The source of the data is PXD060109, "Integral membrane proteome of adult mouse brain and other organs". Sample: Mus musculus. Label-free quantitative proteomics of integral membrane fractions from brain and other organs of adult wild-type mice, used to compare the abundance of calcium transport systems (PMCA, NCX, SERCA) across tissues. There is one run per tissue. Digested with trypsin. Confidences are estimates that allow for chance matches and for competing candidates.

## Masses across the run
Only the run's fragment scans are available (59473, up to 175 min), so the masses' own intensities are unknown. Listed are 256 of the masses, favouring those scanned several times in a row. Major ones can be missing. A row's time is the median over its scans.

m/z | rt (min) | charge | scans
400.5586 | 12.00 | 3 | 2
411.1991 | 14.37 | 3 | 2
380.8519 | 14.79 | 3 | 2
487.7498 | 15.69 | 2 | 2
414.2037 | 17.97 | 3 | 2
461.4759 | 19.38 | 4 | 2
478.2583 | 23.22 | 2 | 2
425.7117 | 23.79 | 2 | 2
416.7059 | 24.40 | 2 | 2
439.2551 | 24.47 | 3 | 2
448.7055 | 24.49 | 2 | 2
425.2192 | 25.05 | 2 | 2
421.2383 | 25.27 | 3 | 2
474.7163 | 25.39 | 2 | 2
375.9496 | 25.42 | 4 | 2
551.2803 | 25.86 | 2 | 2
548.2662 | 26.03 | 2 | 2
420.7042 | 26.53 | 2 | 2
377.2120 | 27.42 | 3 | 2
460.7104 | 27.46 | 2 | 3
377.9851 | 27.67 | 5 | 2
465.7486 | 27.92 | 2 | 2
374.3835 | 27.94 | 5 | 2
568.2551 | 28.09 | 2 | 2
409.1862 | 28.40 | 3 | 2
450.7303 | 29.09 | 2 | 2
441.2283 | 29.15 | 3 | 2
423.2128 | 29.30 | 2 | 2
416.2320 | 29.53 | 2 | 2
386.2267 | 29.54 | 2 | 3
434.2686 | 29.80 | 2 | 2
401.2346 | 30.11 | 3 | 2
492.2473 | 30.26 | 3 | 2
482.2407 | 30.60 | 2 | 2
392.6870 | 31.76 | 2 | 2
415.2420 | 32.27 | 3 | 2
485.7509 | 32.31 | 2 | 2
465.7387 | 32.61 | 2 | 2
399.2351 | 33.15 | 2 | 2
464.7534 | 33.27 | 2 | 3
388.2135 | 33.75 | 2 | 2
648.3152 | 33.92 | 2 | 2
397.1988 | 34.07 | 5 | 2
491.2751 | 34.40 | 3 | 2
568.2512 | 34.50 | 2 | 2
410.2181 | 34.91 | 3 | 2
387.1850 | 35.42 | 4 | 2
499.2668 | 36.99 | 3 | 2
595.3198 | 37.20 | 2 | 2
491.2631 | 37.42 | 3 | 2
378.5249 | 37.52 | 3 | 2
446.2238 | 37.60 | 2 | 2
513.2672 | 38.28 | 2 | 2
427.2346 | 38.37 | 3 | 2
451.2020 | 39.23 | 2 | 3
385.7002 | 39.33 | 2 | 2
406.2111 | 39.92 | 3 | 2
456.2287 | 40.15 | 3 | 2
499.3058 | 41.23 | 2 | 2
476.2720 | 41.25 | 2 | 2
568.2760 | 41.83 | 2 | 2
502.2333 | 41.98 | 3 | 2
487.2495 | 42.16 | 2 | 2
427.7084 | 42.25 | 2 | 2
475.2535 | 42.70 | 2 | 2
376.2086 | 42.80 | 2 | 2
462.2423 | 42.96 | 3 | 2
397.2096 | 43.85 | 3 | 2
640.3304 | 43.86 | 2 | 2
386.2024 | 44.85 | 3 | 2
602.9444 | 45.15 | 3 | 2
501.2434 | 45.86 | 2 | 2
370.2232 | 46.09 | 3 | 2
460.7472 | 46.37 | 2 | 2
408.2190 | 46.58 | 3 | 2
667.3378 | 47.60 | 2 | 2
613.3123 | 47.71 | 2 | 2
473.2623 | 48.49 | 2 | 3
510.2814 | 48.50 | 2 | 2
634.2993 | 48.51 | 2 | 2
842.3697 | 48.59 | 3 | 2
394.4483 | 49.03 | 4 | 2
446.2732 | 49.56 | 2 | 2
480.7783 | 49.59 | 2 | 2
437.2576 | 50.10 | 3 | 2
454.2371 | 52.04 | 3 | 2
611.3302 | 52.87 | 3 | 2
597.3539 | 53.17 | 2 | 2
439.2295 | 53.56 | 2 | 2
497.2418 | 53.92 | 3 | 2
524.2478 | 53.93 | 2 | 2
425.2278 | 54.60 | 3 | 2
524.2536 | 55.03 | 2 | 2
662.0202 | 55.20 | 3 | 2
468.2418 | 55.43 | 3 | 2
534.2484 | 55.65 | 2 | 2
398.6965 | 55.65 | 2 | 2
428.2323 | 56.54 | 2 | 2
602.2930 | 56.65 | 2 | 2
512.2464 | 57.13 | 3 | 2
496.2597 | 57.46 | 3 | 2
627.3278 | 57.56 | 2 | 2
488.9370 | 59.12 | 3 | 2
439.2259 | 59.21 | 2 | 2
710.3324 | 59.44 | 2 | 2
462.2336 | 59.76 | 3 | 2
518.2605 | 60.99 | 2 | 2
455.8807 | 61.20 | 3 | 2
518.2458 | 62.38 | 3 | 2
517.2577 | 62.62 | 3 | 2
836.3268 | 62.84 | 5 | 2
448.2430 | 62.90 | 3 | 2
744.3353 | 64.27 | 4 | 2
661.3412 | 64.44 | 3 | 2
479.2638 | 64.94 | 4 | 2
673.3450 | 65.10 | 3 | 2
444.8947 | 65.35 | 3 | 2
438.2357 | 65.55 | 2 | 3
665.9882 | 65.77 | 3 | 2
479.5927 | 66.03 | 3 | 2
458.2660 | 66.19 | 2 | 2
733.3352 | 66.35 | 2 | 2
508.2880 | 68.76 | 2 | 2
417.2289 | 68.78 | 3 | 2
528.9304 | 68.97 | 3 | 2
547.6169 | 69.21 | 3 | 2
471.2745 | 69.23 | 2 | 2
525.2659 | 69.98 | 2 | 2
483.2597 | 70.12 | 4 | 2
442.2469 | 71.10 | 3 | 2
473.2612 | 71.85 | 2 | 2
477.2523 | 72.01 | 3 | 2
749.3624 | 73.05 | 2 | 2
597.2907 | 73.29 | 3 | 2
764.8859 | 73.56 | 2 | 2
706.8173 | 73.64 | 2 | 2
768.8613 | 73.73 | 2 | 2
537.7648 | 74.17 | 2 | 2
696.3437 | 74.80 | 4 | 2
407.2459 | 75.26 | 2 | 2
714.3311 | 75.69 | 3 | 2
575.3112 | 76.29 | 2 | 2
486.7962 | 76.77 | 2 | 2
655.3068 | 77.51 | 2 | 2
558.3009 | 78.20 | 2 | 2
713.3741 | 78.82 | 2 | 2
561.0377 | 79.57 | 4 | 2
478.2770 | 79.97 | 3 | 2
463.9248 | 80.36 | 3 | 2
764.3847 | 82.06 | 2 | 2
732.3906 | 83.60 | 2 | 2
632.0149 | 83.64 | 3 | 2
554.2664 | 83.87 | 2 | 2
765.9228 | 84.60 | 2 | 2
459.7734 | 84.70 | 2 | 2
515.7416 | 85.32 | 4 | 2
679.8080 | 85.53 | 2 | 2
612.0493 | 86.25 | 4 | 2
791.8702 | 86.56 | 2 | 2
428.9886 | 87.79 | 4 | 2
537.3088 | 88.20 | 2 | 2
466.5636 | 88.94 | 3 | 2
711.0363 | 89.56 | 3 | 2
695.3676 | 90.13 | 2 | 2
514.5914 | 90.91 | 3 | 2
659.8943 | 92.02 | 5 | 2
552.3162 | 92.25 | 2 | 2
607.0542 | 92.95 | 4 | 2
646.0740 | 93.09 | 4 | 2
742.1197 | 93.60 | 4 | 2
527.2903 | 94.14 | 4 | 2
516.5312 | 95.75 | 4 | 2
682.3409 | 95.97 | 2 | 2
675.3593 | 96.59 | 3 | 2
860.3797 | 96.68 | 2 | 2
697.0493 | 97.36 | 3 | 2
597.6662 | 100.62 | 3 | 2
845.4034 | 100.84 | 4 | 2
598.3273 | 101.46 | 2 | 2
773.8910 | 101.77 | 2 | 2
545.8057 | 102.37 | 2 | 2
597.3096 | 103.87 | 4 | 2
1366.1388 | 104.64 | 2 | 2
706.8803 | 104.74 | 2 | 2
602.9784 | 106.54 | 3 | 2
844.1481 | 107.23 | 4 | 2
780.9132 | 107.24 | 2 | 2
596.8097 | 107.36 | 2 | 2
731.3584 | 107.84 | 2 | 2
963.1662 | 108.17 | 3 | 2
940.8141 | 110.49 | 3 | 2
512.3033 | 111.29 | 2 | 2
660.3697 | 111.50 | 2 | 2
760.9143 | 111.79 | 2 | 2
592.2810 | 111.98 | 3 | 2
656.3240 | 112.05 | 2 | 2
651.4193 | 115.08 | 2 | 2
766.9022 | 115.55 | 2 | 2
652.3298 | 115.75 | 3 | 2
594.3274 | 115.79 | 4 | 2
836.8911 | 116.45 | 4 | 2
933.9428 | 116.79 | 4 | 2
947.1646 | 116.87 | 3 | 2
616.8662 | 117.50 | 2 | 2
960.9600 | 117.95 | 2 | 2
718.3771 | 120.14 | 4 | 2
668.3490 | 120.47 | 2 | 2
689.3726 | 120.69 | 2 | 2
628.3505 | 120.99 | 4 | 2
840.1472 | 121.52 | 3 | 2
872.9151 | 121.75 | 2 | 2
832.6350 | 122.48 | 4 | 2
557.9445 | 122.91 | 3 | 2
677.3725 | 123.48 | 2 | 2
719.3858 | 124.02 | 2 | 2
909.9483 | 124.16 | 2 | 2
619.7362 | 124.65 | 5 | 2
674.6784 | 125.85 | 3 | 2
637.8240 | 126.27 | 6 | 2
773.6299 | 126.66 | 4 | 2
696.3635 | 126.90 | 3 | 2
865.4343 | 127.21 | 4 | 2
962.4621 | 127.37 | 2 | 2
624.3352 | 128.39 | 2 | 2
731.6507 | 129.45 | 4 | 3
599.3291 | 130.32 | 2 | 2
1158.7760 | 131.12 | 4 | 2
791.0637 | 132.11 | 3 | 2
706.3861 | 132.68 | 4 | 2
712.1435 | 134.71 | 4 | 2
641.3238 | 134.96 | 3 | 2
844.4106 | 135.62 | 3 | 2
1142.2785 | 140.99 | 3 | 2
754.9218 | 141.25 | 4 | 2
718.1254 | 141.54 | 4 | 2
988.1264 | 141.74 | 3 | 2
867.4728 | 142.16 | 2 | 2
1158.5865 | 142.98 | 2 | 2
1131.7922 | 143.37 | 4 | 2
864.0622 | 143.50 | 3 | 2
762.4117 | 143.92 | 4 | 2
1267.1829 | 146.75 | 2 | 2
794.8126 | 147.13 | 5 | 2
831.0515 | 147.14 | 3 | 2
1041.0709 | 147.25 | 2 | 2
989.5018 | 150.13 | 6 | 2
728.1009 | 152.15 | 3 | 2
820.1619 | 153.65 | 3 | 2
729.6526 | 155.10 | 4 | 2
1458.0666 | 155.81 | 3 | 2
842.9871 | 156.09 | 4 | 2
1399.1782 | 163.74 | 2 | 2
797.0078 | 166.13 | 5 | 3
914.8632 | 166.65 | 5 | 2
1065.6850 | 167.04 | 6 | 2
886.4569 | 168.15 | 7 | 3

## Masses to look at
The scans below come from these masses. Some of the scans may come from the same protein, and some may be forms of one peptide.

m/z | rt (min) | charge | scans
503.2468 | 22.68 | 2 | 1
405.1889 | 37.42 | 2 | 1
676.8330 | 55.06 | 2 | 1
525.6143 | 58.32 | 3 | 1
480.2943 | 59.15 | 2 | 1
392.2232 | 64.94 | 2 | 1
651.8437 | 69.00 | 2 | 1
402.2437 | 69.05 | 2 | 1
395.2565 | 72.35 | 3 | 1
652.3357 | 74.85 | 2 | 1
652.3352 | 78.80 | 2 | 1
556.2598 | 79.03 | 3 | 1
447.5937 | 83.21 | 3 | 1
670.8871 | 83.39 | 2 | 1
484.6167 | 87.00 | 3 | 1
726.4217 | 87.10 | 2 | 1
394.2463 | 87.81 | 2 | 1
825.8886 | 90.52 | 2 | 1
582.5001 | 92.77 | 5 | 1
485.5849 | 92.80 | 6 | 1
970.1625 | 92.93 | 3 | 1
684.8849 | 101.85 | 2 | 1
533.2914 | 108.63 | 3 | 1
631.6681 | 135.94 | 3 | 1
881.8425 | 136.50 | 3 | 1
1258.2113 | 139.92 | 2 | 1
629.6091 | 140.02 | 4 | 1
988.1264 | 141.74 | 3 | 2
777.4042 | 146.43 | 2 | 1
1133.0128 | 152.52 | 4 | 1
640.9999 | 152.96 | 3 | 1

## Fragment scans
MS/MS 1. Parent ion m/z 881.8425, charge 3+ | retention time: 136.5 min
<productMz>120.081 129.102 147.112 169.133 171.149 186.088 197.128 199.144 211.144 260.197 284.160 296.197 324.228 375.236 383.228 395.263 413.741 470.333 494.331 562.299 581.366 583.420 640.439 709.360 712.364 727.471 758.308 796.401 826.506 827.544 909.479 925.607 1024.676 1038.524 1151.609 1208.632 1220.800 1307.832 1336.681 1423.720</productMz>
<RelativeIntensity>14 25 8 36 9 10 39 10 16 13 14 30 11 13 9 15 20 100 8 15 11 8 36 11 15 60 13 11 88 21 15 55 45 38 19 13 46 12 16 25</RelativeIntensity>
Best hit: KYGNVFSLELGQSPVVVVSGLPLIK (secure)
From: Cytochrome P450 2J5 (Cyp2j5, O54749)
Fragment matches:
- y1, 147.112
- y2, 260.197
- y4, 470.333
- y5, 583.420
- y6, 640.439
- y7, 727.471
- y9, 925.607
- y10, 1024.676
- y12, 1220.800
- y13, 1307.832
- b5, 562.299
- b6, 709.360
- b7, 796.401
- b8, 909.479
- b9, 1038.524
- b10, 1151.609
- b11, 1208.632
- b12, 1336.681
- b13, 1423.720
- b13²⁺, 712.364
- y1-H2O, 129.102
- internal PV-CO, 169.133
- internal VV-CO, 171.149
- internal GQ, 186.088
- internal PV, 197.128
- internal VV, 199.144
- internal LP, 211.144
- internal SPV, 284.160
- internal PVV, 296.197
- internal LPL, 324.228
- internal SPVV, 383.228
- internal PVVV, 395.263
- internal PVVVV, 494.331
- internal PVVVVS, 581.366
- imm(F), 120.081

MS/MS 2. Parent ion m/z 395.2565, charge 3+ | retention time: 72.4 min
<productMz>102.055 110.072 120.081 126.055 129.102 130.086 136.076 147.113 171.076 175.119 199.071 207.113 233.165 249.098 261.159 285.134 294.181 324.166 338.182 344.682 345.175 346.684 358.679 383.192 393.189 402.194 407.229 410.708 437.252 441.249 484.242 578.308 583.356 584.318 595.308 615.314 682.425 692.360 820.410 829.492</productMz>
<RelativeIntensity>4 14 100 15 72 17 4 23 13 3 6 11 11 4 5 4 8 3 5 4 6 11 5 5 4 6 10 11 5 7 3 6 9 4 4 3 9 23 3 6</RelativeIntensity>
Best hit: LKLFVSHIVK (probable)
From: Cytochrome P450 2J5 (Cyp2j5, O54749)
Fragment matches:
- y1, 147.113
- y5, 583.356
- y6, 682.425
- y7, 829.492
- y1-H2O, 129.102
- y1-NH3, 130.086
- internal VSH, 324.166
- internal SHI, 338.182
- internal VSHI, 437.252
- imm(H), 110.072
- imm(F), 120.081

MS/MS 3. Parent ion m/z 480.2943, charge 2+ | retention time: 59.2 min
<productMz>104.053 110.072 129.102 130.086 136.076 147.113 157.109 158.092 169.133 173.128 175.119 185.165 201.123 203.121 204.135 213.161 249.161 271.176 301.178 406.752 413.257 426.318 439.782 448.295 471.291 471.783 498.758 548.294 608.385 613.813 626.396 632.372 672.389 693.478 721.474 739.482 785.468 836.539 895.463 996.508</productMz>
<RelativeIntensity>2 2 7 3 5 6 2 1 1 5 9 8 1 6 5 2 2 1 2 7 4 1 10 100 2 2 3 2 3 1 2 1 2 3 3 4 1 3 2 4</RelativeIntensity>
Best hit: RLALM(+15.99)ALR (probable)
From: Cytochrome P450 2J5 (Cyp2j5, O54749)
Fragment matches:
- y1, 175.119
- b5²⁺, 301.178
- b6, 672.389
- b7, 785.468
- y1-H2O, 157.109
- y1-NH3, 158.092
- y2-NH3, 271.176
- y6-CH4SO, 626.396
- y7-CH4SO, 739.482
- b6-CH4SO, 608.385
- b7-CH4SO, 721.474
- parent-CH4SO²⁺, 448.295
- parent-H2O²⁺, 471.291
- parent-NH3²⁺, 471.783
- imm(M), 104.053

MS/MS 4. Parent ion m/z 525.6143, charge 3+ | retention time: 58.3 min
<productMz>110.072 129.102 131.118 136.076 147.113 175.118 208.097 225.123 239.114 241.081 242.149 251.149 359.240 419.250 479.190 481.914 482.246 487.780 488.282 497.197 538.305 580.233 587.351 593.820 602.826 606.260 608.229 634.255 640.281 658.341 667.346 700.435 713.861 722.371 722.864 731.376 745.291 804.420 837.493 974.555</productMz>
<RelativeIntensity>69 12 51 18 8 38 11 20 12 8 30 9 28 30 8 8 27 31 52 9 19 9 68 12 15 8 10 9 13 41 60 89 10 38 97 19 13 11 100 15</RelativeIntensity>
Best hit: IQEETHHLVEAIR (secure)
From: Cytochrome P450 2J5 (Cyp2j5, O54749)
Fragment matches:
- y1, 175.118
- y3, 359.240
- y4, 488.282
- y5, 587.351
- y6, 700.435
- y7, 837.493
- y7²⁺, 419.250
- y8, 974.555
- y8²⁺, 487.780
- y9²⁺, 538.305
- y10²⁺, 602.826
- y11²⁺, 667.346
- y12²⁺, 731.376
- b2, 242.149
- y10-H2O²⁺, 593.820
- y11-H2O²⁺, 658.341
- y12-H2O²⁺, 722.371
- y12-NH3²⁺, 722.864
- b2-NH3, 225.123
- internal TH, 239.114
- internal HL, 251.149
- internal EETH, 497.197
- imm(H), 110.072

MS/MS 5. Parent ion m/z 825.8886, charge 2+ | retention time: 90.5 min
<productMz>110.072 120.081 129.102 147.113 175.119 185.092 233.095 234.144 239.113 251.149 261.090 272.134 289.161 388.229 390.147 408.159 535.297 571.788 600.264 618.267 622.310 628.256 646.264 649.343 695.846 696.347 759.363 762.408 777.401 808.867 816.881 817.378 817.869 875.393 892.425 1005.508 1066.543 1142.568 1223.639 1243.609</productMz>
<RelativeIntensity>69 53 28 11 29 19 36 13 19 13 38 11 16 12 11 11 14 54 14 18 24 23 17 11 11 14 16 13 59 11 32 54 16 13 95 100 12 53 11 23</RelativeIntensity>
Best hit: EMFTHLDQNFVNR (secure)
From: Cytochrome P450 2J5 (Cyp2j5, O54749)
Fragment matches:
- y1, 175.119
- y2, 289.161
- y3, 388.229
- y4, 535.297
- y5, 649.343
- y6, 777.401
- y7, 892.425
- y8, 1005.508
- y9, 1142.568
- y9²⁺, 571.788
- y10, 1243.609
- y10²⁺, 622.310
- y11²⁺, 695.846
- b2, 261.090
- b3, 408.159
- b5, 646.264
- y2-NH3, 272.134
- y7-NH3, 875.393
- b3-H2O, 390.147
- b5-H2O, 628.256
- a2, 233.095
- a5, 618.267
- parent-H2O²⁺, 816.881
- parent-NH3²⁺, 817.378
- internal TH, 239.113
- internal HL, 251.149
- imm(H), 110.072
- imm(F), 120.081
- y11²⁺ 13C, 696.347

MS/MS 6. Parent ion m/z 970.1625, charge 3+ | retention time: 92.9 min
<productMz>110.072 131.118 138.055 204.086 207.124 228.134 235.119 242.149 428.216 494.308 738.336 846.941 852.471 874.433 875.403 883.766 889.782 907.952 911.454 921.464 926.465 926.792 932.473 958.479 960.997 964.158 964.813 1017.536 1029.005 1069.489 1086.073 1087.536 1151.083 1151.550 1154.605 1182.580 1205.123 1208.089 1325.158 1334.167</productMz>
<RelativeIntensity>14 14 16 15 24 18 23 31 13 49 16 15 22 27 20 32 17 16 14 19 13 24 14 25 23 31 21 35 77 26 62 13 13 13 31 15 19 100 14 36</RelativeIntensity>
Against scan 4, the neutral mass is about 1333.64 Da heavier. The peaks in common include that scan's b2. Moved by the same mass, divided by the ion's charge: that scan's y7²⁺ to 1086.073 (y19²⁺ here), y8²⁺ to 1154.605 (y20²⁺ here), y9²⁺ to 1205.123 (y21²⁺ here), y11²⁺ to 1334.167 (y23²⁺ here).
Best hit: IQEETHHLVEAIREEGGQPFNPHLK (secure)
From: Cytochrome P450 2J5 (Cyp2j5, O54749)
Fragment matches:
- y4, 494.308
- y7, 852.471
- y15²⁺, 846.941
- y16²⁺, 911.454
- y17²⁺, 960.997
- y18²⁺, 1017.536
- y19²⁺, 1086.073
- y20²⁺, 1154.605
- y21²⁺, 1205.123
- y23²⁺, 1334.167
- y23³⁺, 889.782
- b2, 242.149
- b6, 738.336
- b7, 875.403
- b9, 1087.536
- b15²⁺, 907.952
- b18²⁺, 1029.005
- b20²⁺, 1151.083
- b21²⁺, 1208.089
- b23²⁺, 1325.158
- parent-H2O³⁺, 964.158
- internal PH-CO, 207.124
- internal PH, 235.119
- imm(H), 110.072

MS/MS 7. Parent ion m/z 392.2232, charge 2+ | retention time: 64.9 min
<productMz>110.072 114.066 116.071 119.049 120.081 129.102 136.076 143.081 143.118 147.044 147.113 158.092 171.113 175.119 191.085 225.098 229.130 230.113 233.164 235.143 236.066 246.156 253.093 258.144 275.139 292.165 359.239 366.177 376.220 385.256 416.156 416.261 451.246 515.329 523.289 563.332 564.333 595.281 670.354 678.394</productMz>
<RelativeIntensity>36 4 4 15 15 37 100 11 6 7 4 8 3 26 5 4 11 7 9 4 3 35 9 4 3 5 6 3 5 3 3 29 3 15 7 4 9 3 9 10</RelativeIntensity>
Best hit: LFFTAGK (probable)
From: WD repeat-containing protein 3 (Wdr3, Q8BHB4)
Fragment matches:
- y1, 147.113
- y4, 376.220
- y5, 523.289
- y6, 670.354
- y1-H2O, 129.102
- y3-NH3, 258.144
- a2, 233.164
- imm(F), 120.081

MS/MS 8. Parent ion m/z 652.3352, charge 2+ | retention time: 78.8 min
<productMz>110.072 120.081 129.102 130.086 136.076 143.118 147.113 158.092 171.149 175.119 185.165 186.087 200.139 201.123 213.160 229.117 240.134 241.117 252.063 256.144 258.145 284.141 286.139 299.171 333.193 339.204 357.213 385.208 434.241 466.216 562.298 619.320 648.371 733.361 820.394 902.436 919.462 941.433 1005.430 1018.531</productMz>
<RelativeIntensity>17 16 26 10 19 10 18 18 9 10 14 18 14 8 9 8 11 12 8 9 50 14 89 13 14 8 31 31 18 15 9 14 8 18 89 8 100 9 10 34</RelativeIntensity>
Best hit: N(+0.98)GLVVSNGQTWK (secure)
From: Cytochrome P450 2J5 (Cyp2j5, O54749)
Fragment matches:
- y1, 147.113
- y2, 333.193
- y3, 434.241
- y4, 562.298
- y5, 619.320
- y6, 733.361
- y7, 820.394
- y8, 919.462
- y9, 1018.531
- b3, 286.139
- b4, 385.208
- y1-H2O, 129.102
- y1-NH3, 130.086
- y8-NH3, 902.436
- a3, 258.145
- a4, 357.213
- internal GQ-CO, 158.092
- internal LV-CO, 185.165
- internal GQ, 186.087
- internal LV, 213.160

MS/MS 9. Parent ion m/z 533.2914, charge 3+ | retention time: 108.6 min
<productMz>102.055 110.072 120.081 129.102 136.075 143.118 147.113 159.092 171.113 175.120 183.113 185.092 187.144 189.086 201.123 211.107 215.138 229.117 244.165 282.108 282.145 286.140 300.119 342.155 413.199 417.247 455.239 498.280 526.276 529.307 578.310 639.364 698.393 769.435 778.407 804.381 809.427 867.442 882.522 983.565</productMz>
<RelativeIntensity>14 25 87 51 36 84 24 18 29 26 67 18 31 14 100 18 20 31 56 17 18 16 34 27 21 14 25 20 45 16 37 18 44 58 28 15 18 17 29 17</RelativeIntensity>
Best hit: EVAVDTTLAGFHLPK (secure)
From: a variant or close relative of Cytochrome P450 2J5 (Cyp2j5, O54749)
Fragment matches:
- y1, 147.113
- y2, 244.165
- y6, 698.393
- y7, 769.435
- y8, 882.522
- y9, 983.565
- b2, 229.117
- y1-H2O, 129.102
- b2-H2O, 211.107
- b3-H2O, 282.145
- a1, 102.055
- a2, 201.123
- internal VA-CO, 143.118
- internal VA, 171.113
- internal TL-CO, 187.144
- internal TL, 215.138
- internal AVD, 286.140
- internal GFH, 342.155
- internal GFHL, 455.239
- imm(H), 110.072
- imm(F), 120.081

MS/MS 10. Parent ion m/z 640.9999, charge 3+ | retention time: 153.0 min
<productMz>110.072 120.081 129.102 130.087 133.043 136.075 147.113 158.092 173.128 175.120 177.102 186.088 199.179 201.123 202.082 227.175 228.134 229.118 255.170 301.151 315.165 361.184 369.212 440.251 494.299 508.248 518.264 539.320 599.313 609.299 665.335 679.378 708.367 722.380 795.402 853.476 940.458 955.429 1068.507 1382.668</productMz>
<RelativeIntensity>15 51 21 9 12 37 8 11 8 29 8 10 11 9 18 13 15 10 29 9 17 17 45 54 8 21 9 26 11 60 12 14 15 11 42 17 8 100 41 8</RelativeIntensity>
Best hit: (+27.99)-LINAVSNIIC(+57.02)SVTFGER (probable)
From: Cytochrome P450 2J5 (Cyp2j5, O54749)
Fragment matches:
- y1, 175.120
- y3, 361.184
- y4, 508.248
- y5, 609.299
- y6, 708.367
- y7, 795.402
- y8, 955.429
- y9, 1068.507
- y12, 1382.668
- y14³⁺, 518.264
- b2, 255.170
- b3, 369.212
- b4, 440.251
- b5, 539.320
- b8, 853.476
- y1-NH3, 158.092
- b7-H2O, 722.380
- a2, 227.175
- internal VT-CO, 173.128
- internal NA, 186.088
- internal VT, 201.123
- internal SN, 202.082
- internal IN, 228.134
- internal VSN, 301.151
- internal SNI, 315.165
- imm(F), 120.081
- imm(C(cam)), 133.043

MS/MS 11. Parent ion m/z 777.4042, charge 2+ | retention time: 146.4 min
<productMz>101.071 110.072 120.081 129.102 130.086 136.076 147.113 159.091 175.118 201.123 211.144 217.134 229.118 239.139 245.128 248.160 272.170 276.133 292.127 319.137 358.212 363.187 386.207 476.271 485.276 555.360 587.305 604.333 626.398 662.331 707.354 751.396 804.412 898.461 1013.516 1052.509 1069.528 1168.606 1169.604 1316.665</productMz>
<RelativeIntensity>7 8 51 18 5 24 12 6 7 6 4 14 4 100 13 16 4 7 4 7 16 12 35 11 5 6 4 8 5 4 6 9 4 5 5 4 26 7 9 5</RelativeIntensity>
Best hit: (+27.99)-LPFVGNFFQIDTK (probable)
From: Cytochrome P450 2J5 (Cyp2j5, O54749)
Fragment matches:
- y1, 147.113
- y2, 248.160
- y3, 363.187
- y4, 476.271
- y5, 604.333
- y6, 751.396
- y7, 898.461
- y9, 1069.528
- y10, 1168.606
- b2, 239.139
- b3, 386.207
- b4, 485.276
- y1-H2O, 129.102
- y1-NH3, 130.086
- y5-NH3, 587.305
- y9-NH3, 1052.509
- a2, 211.144
- a3, 358.212
- internal ID-CO, 201.123
- internal PF-CO, 217.134
- internal ID, 229.118
- internal PF, 245.128
- internal FQ, 276.133
- internal GNF, 319.137
- internal PFVGNF, 662.331
- imm(Q), 101.071
- imm(F), 120.081
- y10 13C, 1169.604

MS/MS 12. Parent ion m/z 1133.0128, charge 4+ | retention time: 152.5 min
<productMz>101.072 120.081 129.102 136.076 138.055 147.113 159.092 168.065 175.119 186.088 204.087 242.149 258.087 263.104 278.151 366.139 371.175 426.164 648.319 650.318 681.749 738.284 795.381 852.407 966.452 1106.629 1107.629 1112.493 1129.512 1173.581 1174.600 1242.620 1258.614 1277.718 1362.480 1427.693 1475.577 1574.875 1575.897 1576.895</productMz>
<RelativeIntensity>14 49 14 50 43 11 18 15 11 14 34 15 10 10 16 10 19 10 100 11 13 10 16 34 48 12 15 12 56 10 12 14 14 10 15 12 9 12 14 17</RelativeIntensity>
Best hit: FDYEDC(+57.02)QFQELLQLLDETMHLMGSSAGQLYNGFPC(+57.02)IMK (probable)
From: Cytochrome P450 2J5 (Cyp2j5, O54749)
Fragment matches:
- y1, 147.113
- y2, 278.151
- y5, 648.319
- y6, 795.381
- y7, 852.407
- y8, 966.452
- y9, 1129.512
- y12, 1427.693
- b2, 263.104
- b3, 426.164
- b10, 1362.480
- b11, 1475.577
- y1-H2O, 129.102
- y9-NH3, 1112.493
- internal GQ, 186.088
- internal LQ, 242.149
- internal PC(+57.02)I, 371.175
- imm(Q), 101.072
- imm(F), 120.081
- imm(Y), 136.076

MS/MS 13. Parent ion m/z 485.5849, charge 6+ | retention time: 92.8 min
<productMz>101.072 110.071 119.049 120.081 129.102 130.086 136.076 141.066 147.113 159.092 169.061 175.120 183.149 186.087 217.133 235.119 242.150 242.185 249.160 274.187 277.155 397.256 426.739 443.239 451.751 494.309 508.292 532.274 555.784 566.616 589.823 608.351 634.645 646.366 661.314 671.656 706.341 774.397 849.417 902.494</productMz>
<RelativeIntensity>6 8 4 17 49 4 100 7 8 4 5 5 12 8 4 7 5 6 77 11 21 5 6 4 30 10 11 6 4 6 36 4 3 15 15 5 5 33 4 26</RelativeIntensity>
Best hit: IQEETHHLVEAIREEGGQPFNPHLK (probable)
From: Cytochrome P450 2J5 (Cyp2j5, O54749)
Fragment matches:
- y1, 147.113
- y3, 397.256
- y4, 494.309
- y5, 608.351
- y7²⁺, 426.739
- b2, 242.150
- y1-H2O, 129.102
- y1-NH3, 130.086
- y2-H2O, 242.185
- imm(Q), 101.072
- imm(H), 110.071
- imm(F), 120.081
Another precursor seems to contribute: YLYIKLEEEVR (3+, m/z 485.60): y1 175.120, y2 274.187, b2 277.155, y4 532.274, y5 661.314, y6 774.397, y7 902.494

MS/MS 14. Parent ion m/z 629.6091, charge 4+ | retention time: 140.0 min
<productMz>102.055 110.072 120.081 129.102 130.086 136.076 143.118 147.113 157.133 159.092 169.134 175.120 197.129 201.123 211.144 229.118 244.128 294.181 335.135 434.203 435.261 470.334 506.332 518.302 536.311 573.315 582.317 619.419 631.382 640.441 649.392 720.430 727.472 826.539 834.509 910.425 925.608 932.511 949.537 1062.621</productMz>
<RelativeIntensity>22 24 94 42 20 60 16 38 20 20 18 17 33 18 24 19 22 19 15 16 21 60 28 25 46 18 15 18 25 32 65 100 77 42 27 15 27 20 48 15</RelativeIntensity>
Relative to scan 1, the neutral mass is about 128.10 Da lighter. Shared peaks include scan 1's y1, y4, y6, y7 and y9. Shifted by that mass: scan 1's b5 to 434.203 (b4 here), b9 to 910.425 (b8 here).
Best hit: YGNVFSLELGQSPVVVVSGLPLIK (probable)
From: Cytochrome P450 2J5 (Cyp2j5, O54749)
Fragment matches:
- y1, 147.113
- y4, 470.334
- y6, 640.441
- y7, 727.472
- y8, 826.539
- y9, 925.608
- b3, 335.135
- b4, 434.203
- b8, 910.425
- y1-H2O, 129.102
- y1-NH3, 130.086
- internal VSG, 244.128
- imm(E), 102.055
- imm(F), 120.081
- imm(Y), 136.076

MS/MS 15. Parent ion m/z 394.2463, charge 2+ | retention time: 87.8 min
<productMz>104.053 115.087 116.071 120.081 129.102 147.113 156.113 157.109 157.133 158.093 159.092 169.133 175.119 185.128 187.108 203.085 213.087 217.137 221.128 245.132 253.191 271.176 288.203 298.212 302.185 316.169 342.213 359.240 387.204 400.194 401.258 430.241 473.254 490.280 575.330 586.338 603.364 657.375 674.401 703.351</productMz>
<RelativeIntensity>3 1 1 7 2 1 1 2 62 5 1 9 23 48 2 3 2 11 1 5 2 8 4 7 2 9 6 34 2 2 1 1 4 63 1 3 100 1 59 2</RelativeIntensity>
Best hit: LALMALR (secure)
From: Cytochrome P450 2J5 (Cyp2j5, O54749)
Fragment matches:
- y1, 175.119
- y2, 288.203
- y3, 359.240
- y4, 490.280
- y5, 603.364
- y5²⁺, 302.185
- y6, 674.401
- b2, 185.128
- b3, 298.212
- y1-H2O, 157.109
- y1-NH3, 158.093
- y2-NH3, 271.176
- y3-NH3, 342.213
- y4-NH3, 473.254
- y5-NH3, 586.338
- y6-NH3, 657.375
- a2, 157.133
- internal MA, 203.085
- internal LM-CO, 217.137
- internal LM, 245.132
- internal ALM, 316.169
- internal ALMA, 387.204
- imm(M), 104.053

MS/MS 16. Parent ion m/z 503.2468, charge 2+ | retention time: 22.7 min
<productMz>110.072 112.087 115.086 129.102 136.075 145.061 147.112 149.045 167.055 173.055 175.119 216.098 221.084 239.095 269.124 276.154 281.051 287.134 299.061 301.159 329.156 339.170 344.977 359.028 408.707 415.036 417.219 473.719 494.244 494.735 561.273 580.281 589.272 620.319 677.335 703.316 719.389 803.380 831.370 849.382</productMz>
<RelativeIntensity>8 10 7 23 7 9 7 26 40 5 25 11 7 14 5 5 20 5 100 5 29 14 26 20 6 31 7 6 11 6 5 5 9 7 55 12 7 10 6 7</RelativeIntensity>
Best hit: (+27.99)-GSRPYNQR (favoured); else GS(+27.99)RPYNQR (outside chance)
From: Plasmolipin (Pllp, Q9DCU2), if the peptide is right
Fragment matches, taking the likeliest candidate:
- y1, 175.119
- y3, 417.219
- y4, 580.281
- y5, 677.335
- y5²⁺, 339.170
- b2, 173.055
- b3, 329.156
- b5, 589.272
- b6, 703.316
- b7, 831.370
- y6-NH3²⁺, 408.707
- a2, 145.061
- a3, 301.159
- a5, 561.273
- a7, 803.380
- parent-H2O²⁺, 494.244
- parent-NH3²⁺, 494.735
- imm(R-NH3), 112.087
- imm(Y), 136.075

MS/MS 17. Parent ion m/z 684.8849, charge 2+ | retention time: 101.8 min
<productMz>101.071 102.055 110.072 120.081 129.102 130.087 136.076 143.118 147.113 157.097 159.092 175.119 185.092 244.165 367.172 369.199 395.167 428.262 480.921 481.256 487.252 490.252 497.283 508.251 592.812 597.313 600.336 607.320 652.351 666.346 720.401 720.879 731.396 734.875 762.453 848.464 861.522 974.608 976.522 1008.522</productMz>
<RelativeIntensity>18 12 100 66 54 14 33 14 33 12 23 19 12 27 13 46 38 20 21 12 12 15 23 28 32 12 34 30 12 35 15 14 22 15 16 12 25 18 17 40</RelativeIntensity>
Best hit: (+27.99)-QTHLVLQQFVK (probable)
From: Cytochrome P450 2J5 (Cyp2j5, O54749)
Fragment matches:
- y1, 147.113
- y6, 762.453
- y7, 861.522
- y8, 974.608
- b3, 395.167
- b4, 508.251
- b5, 607.320
- b6, 720.401
- b7, 848.464
- b8, 976.522
- y1-H2O, 129.102
- y1-NH3, 130.087
- a3, 367.172
- imm(Q), 101.071
- imm(H), 110.072
- imm(F), 120.081

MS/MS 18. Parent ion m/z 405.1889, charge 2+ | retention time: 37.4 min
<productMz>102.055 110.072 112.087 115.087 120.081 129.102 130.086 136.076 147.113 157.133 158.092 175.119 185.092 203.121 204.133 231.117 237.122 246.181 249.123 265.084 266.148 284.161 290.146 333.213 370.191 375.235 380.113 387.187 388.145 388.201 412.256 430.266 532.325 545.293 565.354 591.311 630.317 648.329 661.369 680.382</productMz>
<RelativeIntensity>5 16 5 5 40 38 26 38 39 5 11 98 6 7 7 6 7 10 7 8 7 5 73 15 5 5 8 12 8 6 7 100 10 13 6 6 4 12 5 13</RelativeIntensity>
Best hit: LC(+47.98)DPSVK (favoured); else IC(+47.98)DPSVK (outside chance)
From: Sodium channel protein type 7 subunit alpha (Scn7a, B1AYL1) (or a close relative)
Fragment matches, taking the likeliest candidate:
- y1, 147.113
- y2, 246.181
- y3, 333.213
- y4, 430.266
- y5, 545.293
- b2, 265.084
- b3, 380.113
- y1-H2O, 129.102
- y1-NH3, 130.086
- y4-H2O, 412.256
- internal PSV-H2O, 266.148
- internal PSV, 284.161

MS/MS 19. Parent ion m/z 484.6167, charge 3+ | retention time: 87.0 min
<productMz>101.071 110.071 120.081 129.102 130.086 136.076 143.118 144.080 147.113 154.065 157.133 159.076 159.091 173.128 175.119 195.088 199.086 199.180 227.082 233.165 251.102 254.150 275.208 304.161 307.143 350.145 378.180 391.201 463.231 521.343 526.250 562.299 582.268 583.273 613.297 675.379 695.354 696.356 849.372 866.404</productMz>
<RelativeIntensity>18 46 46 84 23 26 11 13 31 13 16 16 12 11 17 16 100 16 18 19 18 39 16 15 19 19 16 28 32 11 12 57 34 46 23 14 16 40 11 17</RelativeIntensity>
Best hit: (-17.03)-QTHLVLQQFVKK (secure)
From: Cytochrome P450 2J5 (Cyp2j5, O54749)
Fragment matches:
- y1, 147.113
- y2, 275.208
- y4, 521.343
- b3, 350.145
- b4, 463.231
- b5, 562.299
- b6, 675.379
- y1-H2O, 129.102
- y1-NH3, 130.086
- imm(Q), 101.071
- imm(H), 110.071
- imm(F), 120.081

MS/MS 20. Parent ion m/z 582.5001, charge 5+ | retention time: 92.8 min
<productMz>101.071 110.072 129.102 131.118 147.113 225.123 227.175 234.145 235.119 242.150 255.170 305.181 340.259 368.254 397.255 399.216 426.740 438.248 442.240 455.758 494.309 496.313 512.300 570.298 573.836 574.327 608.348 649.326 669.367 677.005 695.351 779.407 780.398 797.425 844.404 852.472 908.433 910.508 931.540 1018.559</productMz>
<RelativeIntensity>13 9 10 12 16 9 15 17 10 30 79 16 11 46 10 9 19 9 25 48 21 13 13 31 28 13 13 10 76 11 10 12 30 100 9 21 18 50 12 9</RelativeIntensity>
The same neutral mass as scan 6, at another charge and at about the same time. Recurring here: scan 6's b2, y4 and y7.
Best hit: IQEETHHLVEAIREEGGQPFNPHLK (probable)
From: Cytochrome P450 2J5 (Cyp2j5, O54749)
Fragment matches:
- y1, 147.113
- y3, 397.255
- y4, 494.309
- y5, 608.348
- y7, 852.472
- y7²⁺, 426.740
- b2, 242.150
- y1-H2O, 129.102
- b2-NH3, 225.123
- imm(Q), 101.071
- imm(H), 110.072

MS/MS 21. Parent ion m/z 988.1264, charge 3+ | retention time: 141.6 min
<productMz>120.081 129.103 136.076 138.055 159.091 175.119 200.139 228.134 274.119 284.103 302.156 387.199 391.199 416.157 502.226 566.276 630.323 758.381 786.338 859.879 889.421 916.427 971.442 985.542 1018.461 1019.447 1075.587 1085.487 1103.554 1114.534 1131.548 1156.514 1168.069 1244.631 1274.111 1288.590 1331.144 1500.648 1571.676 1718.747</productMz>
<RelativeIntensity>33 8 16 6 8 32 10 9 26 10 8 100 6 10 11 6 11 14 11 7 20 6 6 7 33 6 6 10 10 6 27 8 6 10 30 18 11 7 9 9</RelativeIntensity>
Best hit: DWNPDEPRDFIDAFLIEMQKDPDR (secure)
From: Cytochrome P450 2J5 (Cyp2j5, O54749)
Fragment matches:
- y1, 175.119
- y3, 387.199
- y4, 502.226
- y5, 630.323
- y6, 758.381
- y7, 889.421
- y8, 1018.461
- y9, 1131.548
- y9²⁺, 566.276
- y10, 1244.631
- y18²⁺, 1103.554
- y19²⁺, 1168.069
- y21²⁺, 1274.111
- y22²⁺, 1331.144
- b3, 416.157
- b12, 1500.648
- b13, 1571.676
- b13²⁺, 786.338
- b14, 1718.747
- b14²⁺, 859.879
- b15²⁺, 916.427
- b21²⁺, 1288.590
- y9-NH3, 1114.534
- b2-H2O, 284.103
- a2, 274.119
- imm(F), 120.081
- imm(W), 159.091

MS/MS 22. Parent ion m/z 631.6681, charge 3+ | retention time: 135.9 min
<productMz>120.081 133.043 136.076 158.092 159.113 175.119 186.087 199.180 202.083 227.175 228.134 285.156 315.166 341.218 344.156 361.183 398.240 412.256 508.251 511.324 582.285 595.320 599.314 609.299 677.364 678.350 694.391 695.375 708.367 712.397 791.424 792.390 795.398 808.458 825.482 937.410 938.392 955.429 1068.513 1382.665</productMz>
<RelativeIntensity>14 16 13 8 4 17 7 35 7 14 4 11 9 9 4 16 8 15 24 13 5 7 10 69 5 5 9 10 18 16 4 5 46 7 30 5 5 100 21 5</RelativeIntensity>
Relative to scan 10, this peptide measures about 28.00 Da lighter. The peaks in common include scan 10's y3, y4, y5, y6, y7, y8, y9 and y12. Shifted by that mass: scan 10's b2 to 227.175, b3 to 341.218, b4 to 412.256, b5 to 511.324, b8 to 825.482.
Best hit: LINAVSNIIC(+57.02)SVTFGER (secure)
From: Cytochrome P450 2J5 (Cyp2j5, O54749)
Fragment matches:
- y1, 175.119
- y3, 361.183
- y4, 508.251
- y5, 609.299
- y6, 708.367
- y7, 795.398
- y8, 955.429
- y9, 1068.513
- y12, 1382.665
- b2, 227.175
- b3, 341.218
- b4, 412.256
- b5, 511.324
- b7, 712.397
- b8, 825.482
- y1-NH3, 158.092
- y3-NH3, 344.156
- b7-H2O, 694.391
- b7-NH3, 695.375
- b8-NH3, 808.458
- a2, 199.180
- internal NA, 186.087
- internal SN, 202.083
- internal IN, 228.134
- internal NAV, 285.156
- internal SNI, 315.166
- internal INAV, 398.240
- imm(F), 120.081
- imm(C(cam)), 133.043

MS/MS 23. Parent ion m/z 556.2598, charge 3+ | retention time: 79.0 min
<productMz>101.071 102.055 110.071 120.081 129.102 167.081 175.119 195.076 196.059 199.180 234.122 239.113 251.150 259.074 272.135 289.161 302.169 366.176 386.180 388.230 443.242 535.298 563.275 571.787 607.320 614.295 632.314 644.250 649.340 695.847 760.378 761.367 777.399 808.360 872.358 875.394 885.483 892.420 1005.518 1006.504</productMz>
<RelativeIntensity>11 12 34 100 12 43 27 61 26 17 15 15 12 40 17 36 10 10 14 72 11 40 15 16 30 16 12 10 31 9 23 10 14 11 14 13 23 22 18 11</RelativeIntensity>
Against scan 5, the neutral mass is about 15.99 Da heavier. Recurring here: scan 5's y3, y4, y5, y6, y7, y8, y9²⁺ and y11²⁺.
Best hit: EM(+15.99)FTHLDQNFVNR (secure)
From: Cytochrome P450 2J5 (Cyp2j5, O54749)
Fragment matches:
- y1, 175.119
- y2, 289.161
- y3, 388.230
- y4, 535.298
- y5, 649.340
- y6, 777.399
- y7, 892.420
- y8, 1005.518
- y9²⁺, 571.787
- y11²⁺, 695.847
- y2-NH3, 272.135
- y5-NH3, 632.314
- y6-NH3, 760.378
- y7-NH3, 875.394
- y9-NH3²⁺, 563.275
- b2-H2O, 259.074
- b5-H2O, 644.250
- b7-H2O, 872.358
- a1, 102.055
- internal TH, 239.113
- internal HL, 251.150
- internal HLD, 366.176
- internal FTH, 386.180
- imm(Q), 101.071
- imm(H), 110.071
- imm(F), 120.081

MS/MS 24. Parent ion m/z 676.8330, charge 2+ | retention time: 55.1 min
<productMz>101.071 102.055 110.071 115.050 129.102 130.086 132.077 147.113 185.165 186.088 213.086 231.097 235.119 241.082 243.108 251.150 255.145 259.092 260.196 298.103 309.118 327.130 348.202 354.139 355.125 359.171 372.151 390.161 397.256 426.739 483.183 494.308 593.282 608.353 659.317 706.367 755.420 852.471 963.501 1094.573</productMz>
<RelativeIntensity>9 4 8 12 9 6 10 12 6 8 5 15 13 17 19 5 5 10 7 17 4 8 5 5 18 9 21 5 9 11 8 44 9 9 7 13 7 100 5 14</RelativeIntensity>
Compared with scan 20, this peptide measures about 1555.81 Da lighter. Recurring here: that scan's y1, y3, y4, y5, y7 and y7²⁺.
Best hit: EEGGQPFNPHLK (secure)
From: Cytochrome P450 2J5 (Cyp2j5, O54749)
Fragment matches:
- y1, 147.113
- y2, 260.196
- y3, 397.256
- y4, 494.308
- y5, 608.353
- y6, 755.420
- y7, 852.471
- y7²⁺, 426.739
- y10, 1094.573
- b2, 259.092
- y1-H2O, 129.102
- y1-NH3, 130.086
- y8-NH3, 963.501
- b2-H2O, 241.082
- b3-H2O, 298.103
- b4-H2O, 355.125
- b5-H2O, 483.183
- a1, 102.055
- a2, 231.097
- internal GG, 115.050
- internal GQ, 186.088
- internal PH, 235.119
- internal GGQ, 243.108
- internal HL, 251.150
- internal PHL, 348.202
- internal PFN, 359.171
- internal EGGQ, 372.151
- internal PFNPH, 593.282
- internal PFNPHL, 706.367
- imm(Q), 101.071
- imm(H), 110.071

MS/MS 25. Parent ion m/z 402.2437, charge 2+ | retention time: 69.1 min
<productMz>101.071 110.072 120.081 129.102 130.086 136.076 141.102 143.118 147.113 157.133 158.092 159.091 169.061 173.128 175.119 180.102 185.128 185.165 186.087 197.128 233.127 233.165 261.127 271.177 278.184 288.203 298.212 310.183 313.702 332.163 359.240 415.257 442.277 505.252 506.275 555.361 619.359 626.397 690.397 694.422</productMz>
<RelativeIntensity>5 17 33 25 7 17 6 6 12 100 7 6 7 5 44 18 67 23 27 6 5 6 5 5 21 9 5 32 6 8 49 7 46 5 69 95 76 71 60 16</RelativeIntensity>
Relative to scan 15, the neutral mass is about 15.99 Da heavier. Recurring here: scan 15's b2, b3, y1, y2 and y3. Moved by the same mass, divided by the ion's charge: scan 15's y4 to 506.275, y5 to 619.359, y5²⁺ to 310.183, y6 to 690.397.
Best hit: LALM(+15.99)ALR (secure)
From: Cytochrome P450 2J5 (Cyp2j5, O54749)
Fragment matches:
- y1, 175.119
- y2, 288.203
- y3, 359.240
- y4, 506.275
- y5, 619.359
- y5²⁺, 310.183
- y6, 690.397
- b2, 185.128
- b3, 298.212
- y1-NH3, 158.092
- y2-NH3, 271.177
- y4-CH4SO, 442.277
- y5-CH4SO, 555.361
- y5-CH4SO²⁺, 278.184
- y6-CH4SO, 626.397
- a2, 157.133
- internal LM(+15.99), 261.127
- internal ALM(+15.99), 332.163

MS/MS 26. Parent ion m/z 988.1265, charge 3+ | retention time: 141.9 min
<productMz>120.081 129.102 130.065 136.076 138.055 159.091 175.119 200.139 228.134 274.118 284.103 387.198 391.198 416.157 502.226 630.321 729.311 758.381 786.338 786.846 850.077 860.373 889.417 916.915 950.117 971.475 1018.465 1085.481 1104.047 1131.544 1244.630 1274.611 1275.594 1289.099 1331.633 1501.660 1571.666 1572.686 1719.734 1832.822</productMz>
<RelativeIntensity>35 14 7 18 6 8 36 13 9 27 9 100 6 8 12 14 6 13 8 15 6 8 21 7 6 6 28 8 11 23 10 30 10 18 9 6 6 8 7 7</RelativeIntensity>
Same precursor as scan 21 and at about the same time. Shared peaks include scan 21's y3, y4, y5, y6, y7, y8, y9 and y10.
Best hit: DWNPDEPRDFIDAFLIEMQKDPDR (probable)
From: Cytochrome P450 2J5 (Cyp2j5, O54749)
Fragment matches:
- y1, 175.119
- y3, 387.198
- y4, 502.226
- y5, 630.321
- y6, 758.381
- y7, 889.417
- y8, 1018.465
- y9, 1131.544
- y10, 1244.630
- b3, 416.157
- b13, 1571.666
- b13²⁺, 786.338
- b2-H2O, 284.103
- a2, 274.118
- imm(F), 120.081
- imm(W), 159.091
- b13²⁺ 13C, 786.846

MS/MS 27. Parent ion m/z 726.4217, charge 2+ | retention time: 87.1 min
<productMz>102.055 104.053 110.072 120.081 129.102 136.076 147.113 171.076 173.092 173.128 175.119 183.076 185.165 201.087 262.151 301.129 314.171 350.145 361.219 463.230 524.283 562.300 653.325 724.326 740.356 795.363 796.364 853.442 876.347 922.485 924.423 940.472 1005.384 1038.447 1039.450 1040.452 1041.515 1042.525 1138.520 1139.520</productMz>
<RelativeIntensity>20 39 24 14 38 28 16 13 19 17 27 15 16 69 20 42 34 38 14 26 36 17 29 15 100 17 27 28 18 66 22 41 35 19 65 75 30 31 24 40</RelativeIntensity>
Same neutral mass as scan 19, at another charge and at about the same time. Recurring here: scan 19's b3, b4, b5 and y1.
Best hit: (-17.03)-QTHLVLQQFVKK (probable)
From: Cytochrome P450 2J5 (Cyp2j5, O54749)
Fragment matches:
- y1, 147.113
- b3, 350.145
- b4, 463.230
- b5, 562.300
- y1-H2O, 129.102
- imm(H), 110.072
- imm(F), 120.081
Another precursor seems to contribute: EALVDQAEEFSGR (2+, m/z 725.84): y1 175.119, b2 201.087, b3 314.171, y6 724.326, y7 795.363, y9 1038.447

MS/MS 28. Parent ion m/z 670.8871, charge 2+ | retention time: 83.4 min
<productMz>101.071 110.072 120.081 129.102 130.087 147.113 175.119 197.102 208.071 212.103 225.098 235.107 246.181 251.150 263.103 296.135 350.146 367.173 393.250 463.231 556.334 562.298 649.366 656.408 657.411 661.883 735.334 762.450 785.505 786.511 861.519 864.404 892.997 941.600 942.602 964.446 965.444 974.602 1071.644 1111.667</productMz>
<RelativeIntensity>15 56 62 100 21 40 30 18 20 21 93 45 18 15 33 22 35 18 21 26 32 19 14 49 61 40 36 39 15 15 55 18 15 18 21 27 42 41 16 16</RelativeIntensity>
Relative to scan 17, the neutral mass is about 28.00 Da lighter. Recurring here: scan 17's y1, y6, y7 and y8. Moved by the same mass: scan 17's b3 to 367.173.
Best hit: QTHLVLQQFVK (secure)
From: Cytochrome P450 2J5 (Cyp2j5, O54749)
Fragment matches:
- y1, 147.113
- y2, 246.181
- y3, 393.250
- y5, 649.366
- y6, 762.450
- y7, 861.519
- y8, 974.602
- y9, 1111.667
- y9²⁺, 556.334
- b3, 367.173
- y1-H2O, 129.102
- y1-NH3, 130.087
- b2-H2O, 212.103
- b3-NH3, 350.146
- b4-NH3, 463.231
- b5-NH3, 562.298
- a1, 101.071
- parent-H2O²⁺, 661.883
- internal HL, 251.150
- imm(H), 110.072
- imm(F), 120.081

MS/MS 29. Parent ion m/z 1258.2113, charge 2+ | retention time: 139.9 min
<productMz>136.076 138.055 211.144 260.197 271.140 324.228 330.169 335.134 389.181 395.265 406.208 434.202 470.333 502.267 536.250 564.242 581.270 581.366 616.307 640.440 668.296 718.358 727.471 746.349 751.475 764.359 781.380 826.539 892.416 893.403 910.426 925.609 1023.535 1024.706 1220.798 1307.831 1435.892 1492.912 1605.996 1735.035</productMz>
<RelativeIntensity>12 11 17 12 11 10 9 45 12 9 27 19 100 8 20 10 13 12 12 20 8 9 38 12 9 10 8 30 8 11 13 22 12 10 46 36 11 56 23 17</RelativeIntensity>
The same neutral mass as scan 14, in a different charge state and at about the same time. Shared peaks include scan 14's b3, b4, b8, y4, y6, y7, y8 and y9.
Best hit: YGNVFSLELGQSPVVVVSGLPLIK (secure)
From: Cytochrome P450 2J5 (Cyp2j5, O54749)
Fragment matches:
- y2, 260.197
- y4, 470.333
- y6, 640.440
- y7, 727.471
- y8, 826.539
- y9, 925.609
- y12, 1220.798
- y13, 1307.831
- y14, 1435.892
- y15, 1492.912
- y16, 1605.996
- y17, 1735.035
- b3, 335.134
- b4, 434.202
- b5, 581.270
- b6, 668.296
- b7, 781.380
- b8, 910.426
- b5-NH3, 564.242
- b7-NH3, 764.359
- b8-H2O, 892.416
- b8-NH3, 893.403
- a4, 406.208
- internal LP, 211.144
- internal GNV, 271.140
- internal LPL, 324.228
- internal PVVV, 395.265
- internal PVVVVS, 581.366
- imm(Y), 136.076

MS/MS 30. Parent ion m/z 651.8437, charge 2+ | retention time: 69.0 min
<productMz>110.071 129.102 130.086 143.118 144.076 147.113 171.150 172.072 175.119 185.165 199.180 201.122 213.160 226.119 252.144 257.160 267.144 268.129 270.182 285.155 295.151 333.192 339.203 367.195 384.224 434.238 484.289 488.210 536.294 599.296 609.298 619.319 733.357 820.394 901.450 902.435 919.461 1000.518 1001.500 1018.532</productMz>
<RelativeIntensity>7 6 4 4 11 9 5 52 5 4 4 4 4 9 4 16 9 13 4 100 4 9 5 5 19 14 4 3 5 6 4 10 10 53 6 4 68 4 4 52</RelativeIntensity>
Compared with scan 8, the neutral mass is about 0.98 Da lighter. Recurring here: scan 8's y1, y2, y3, y5, y6, y7, y8 and y9. Moved by the same mass: scan 8's b3 to 285.155, b4 to 384.224.
Best hit: NGLVVSNGQTWK (secure)
From: Cytochrome P450 2J5 (Cyp2j5, O54749)
Fragment matches:
- y1, 147.113
- y2, 333.192
- y3, 434.238
- y5, 619.319
- y6, 733.357
- y7, 820.394
- y8, 919.461
- y9, 1018.532
- b2, 172.072
- b3, 285.155
- b4, 384.224
- y1-H2O, 129.102
- y1-NH3, 130.086
- y8-H2O, 901.450
- y8-NH3, 902.435
- y9-H2O, 1000.518
- y9-NH3, 1001.500
- b3-H2O, 267.144
- b3-NH3, 268.129
- b4-NH3, 367.195
- a2, 144.076
- a3, 257.160
- internal LV-CO, 185.165
- internal LV, 213.160
- internal GLV, 270.182

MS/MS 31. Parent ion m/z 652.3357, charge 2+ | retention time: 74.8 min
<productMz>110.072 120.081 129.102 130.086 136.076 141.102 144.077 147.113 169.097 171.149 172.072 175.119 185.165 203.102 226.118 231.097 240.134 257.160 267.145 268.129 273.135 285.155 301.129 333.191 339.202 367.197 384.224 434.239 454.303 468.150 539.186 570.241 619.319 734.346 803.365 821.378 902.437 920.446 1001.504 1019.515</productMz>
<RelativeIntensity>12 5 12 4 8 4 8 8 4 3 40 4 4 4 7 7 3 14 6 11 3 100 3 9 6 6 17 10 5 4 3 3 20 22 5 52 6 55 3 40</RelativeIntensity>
Same precursor as scan 8, but 4 min earlier. A modification may sit on another residue here, which would move the fragments between the two sites. Recurring here: scan 8's y1, y2, y3 and y5.
Best hit: NGLVVSN(+0.98)GQTWK (secure)
From: Cytochrome P450 2J5 (Cyp2j5, O54749)
Fragment matches:
- y1, 147.113
- y2, 333.191
- y3, 434.239
- y5, 619.319
- y6, 734.346
- y7, 821.378
- y8, 920.446
- y9, 1019.515
- b2, 172.072
- b3, 285.155
- b4, 384.224
- y1-H2O, 129.102
- y1-NH3, 130.086
- y7-H2O, 803.365
- y8-H2O, 902.437
- y9-H2O, 1001.504
- b3-H2O, 267.145
- b3-NH3, 268.129
- b4-NH3, 367.197
- a2, 144.077
- a3, 257.160

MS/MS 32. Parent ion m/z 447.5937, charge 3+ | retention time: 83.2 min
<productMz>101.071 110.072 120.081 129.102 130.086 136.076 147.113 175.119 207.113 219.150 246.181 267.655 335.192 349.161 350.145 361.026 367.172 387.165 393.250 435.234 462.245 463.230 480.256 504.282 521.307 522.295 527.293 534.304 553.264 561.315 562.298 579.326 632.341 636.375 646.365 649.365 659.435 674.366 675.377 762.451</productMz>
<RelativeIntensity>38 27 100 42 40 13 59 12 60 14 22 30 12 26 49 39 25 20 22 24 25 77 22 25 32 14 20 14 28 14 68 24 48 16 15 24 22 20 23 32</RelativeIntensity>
Same neutral mass as scan 28, in a different charge state and at about the same time. Recurring here: that scan's b3, y1, y2, y3, y5 and y6.
Best hit: QTHLVLQQFVK (secure)
From: Cytochrome P450 2J5 (Cyp2j5, O54749)
Fragment matches:
- y1, 147.113
- y2, 246.181
- y3, 393.250
- y4, 521.307
- y5, 649.365
- y6, 762.451
- b3, 367.172
- b4, 480.256
- b5, 579.326
- y1-H2O, 129.102
- y1-NH3, 130.086
- y4-NH3, 504.282
- y5-NH3, 632.341
- b3-H2O, 349.161
- b3-NH3, 350.145
- b4-H2O, 462.245
- b4-NH3, 463.230
- b5-H2O, 561.315
- b5-NH3, 562.298
- b6-NH3, 675.377
- a1, 101.071
- imm(H), 110.072
- imm(F), 120.081

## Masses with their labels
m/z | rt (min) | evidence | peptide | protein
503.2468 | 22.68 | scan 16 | (+27.99)-GSRPYNQR (uncertain) | Pllp, if the peptide is right
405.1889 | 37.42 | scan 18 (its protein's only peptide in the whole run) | LC(+47.98)DPSVK (I or L uncertain) | Scn7a (or a close relative) (rests on one peptide)
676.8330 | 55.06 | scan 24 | EEGGQPFNPHLK | Cyp2j5
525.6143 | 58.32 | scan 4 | IQEETHHLVEAIR | Cyp2j5
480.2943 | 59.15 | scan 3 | RLALM(+15.99)ALR | Cyp2j5
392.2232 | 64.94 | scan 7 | LFFTAGK | Wdr3
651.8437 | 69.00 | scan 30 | NGLVVSNGQTWK | Cyp2j5
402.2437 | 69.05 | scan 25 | LALM(+15.99)ALR | Cyp2j5
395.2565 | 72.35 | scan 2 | LKLFVSHIVK | Cyp2j5
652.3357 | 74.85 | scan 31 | NGLVVSN(+0.98)GQTWK | Cyp2j5
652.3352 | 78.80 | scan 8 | N(+0.98)GLVVSNGQTWK | Cyp2j5
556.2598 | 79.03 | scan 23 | EM(+15.99)FTHLDQNFVNR | Cyp2j5
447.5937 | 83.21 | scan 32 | QTHLVLQQFVK | Cyp2j5
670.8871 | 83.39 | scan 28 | QTHLVLQQFVK | Cyp2j5
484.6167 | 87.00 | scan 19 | (-17.03)-QTHLVLQQFVKK | Cyp2j5
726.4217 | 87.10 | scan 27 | (-17.03)-QTHLVLQQFVKK | Cyp2j5
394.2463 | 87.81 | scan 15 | LALMALR | Cyp2j5
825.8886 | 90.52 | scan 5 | EMFTHLDQNFVNR | Cyp2j5
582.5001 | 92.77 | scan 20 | IQEETHHLVEAIREEGGQPFNPHLK | Cyp2j5
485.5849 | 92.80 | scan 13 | IQEETHHLVEAIREEGGQPFNPHLK | Cyp2j5
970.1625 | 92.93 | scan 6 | IQEETHHLVEAIREEGGQPFNPHLK | Cyp2j5
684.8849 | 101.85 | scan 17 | (+27.99)-QTHLVLQQFVK | Cyp2j5
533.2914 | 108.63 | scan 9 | EVAVDTTLAGFHLPK | a variant or close relative of Cyp2j5
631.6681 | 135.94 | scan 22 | LINAVSNIIC(+57.02)SVTFGER | Cyp2j5
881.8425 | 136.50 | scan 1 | KYGNVFSLELGQSPVVVVSGLPLIK | Cyp2j5
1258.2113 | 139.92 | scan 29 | YGNVFSLELGQSPVVVVSGLPLIK | Cyp2j5
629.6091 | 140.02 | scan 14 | YGNVFSLELGQSPVVVVSGLPLIK | Cyp2j5
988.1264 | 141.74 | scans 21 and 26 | DWNPDEPRDFIDAFLIEMQKDPDR | Cyp2j5
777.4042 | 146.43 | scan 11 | (+27.99)-LPFVGNFFQIDTK | Cyp2j5
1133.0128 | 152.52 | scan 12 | FDYEDC(+57.02)QFQELLQLLDETMHLMGSSAGQLYNGFPC(+57.02)IMK | Cyp2j5
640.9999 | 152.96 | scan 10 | (+27.99)-LINAVSNIIC(+57.02)SVTFGER | Cyp2j5

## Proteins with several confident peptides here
- Scans 1, 2, 3, 4, 5, 6, 8, 9, 10, 11, 12, 13, 14, 15, 17, 19, 20, 21, 22, 23, 24, 25, 26, 27, 28, 29, 30, 31 and 32: 17 peptides of Cytochrome P450 2J5 (Cyp2j5, O54749) or of its close relatives.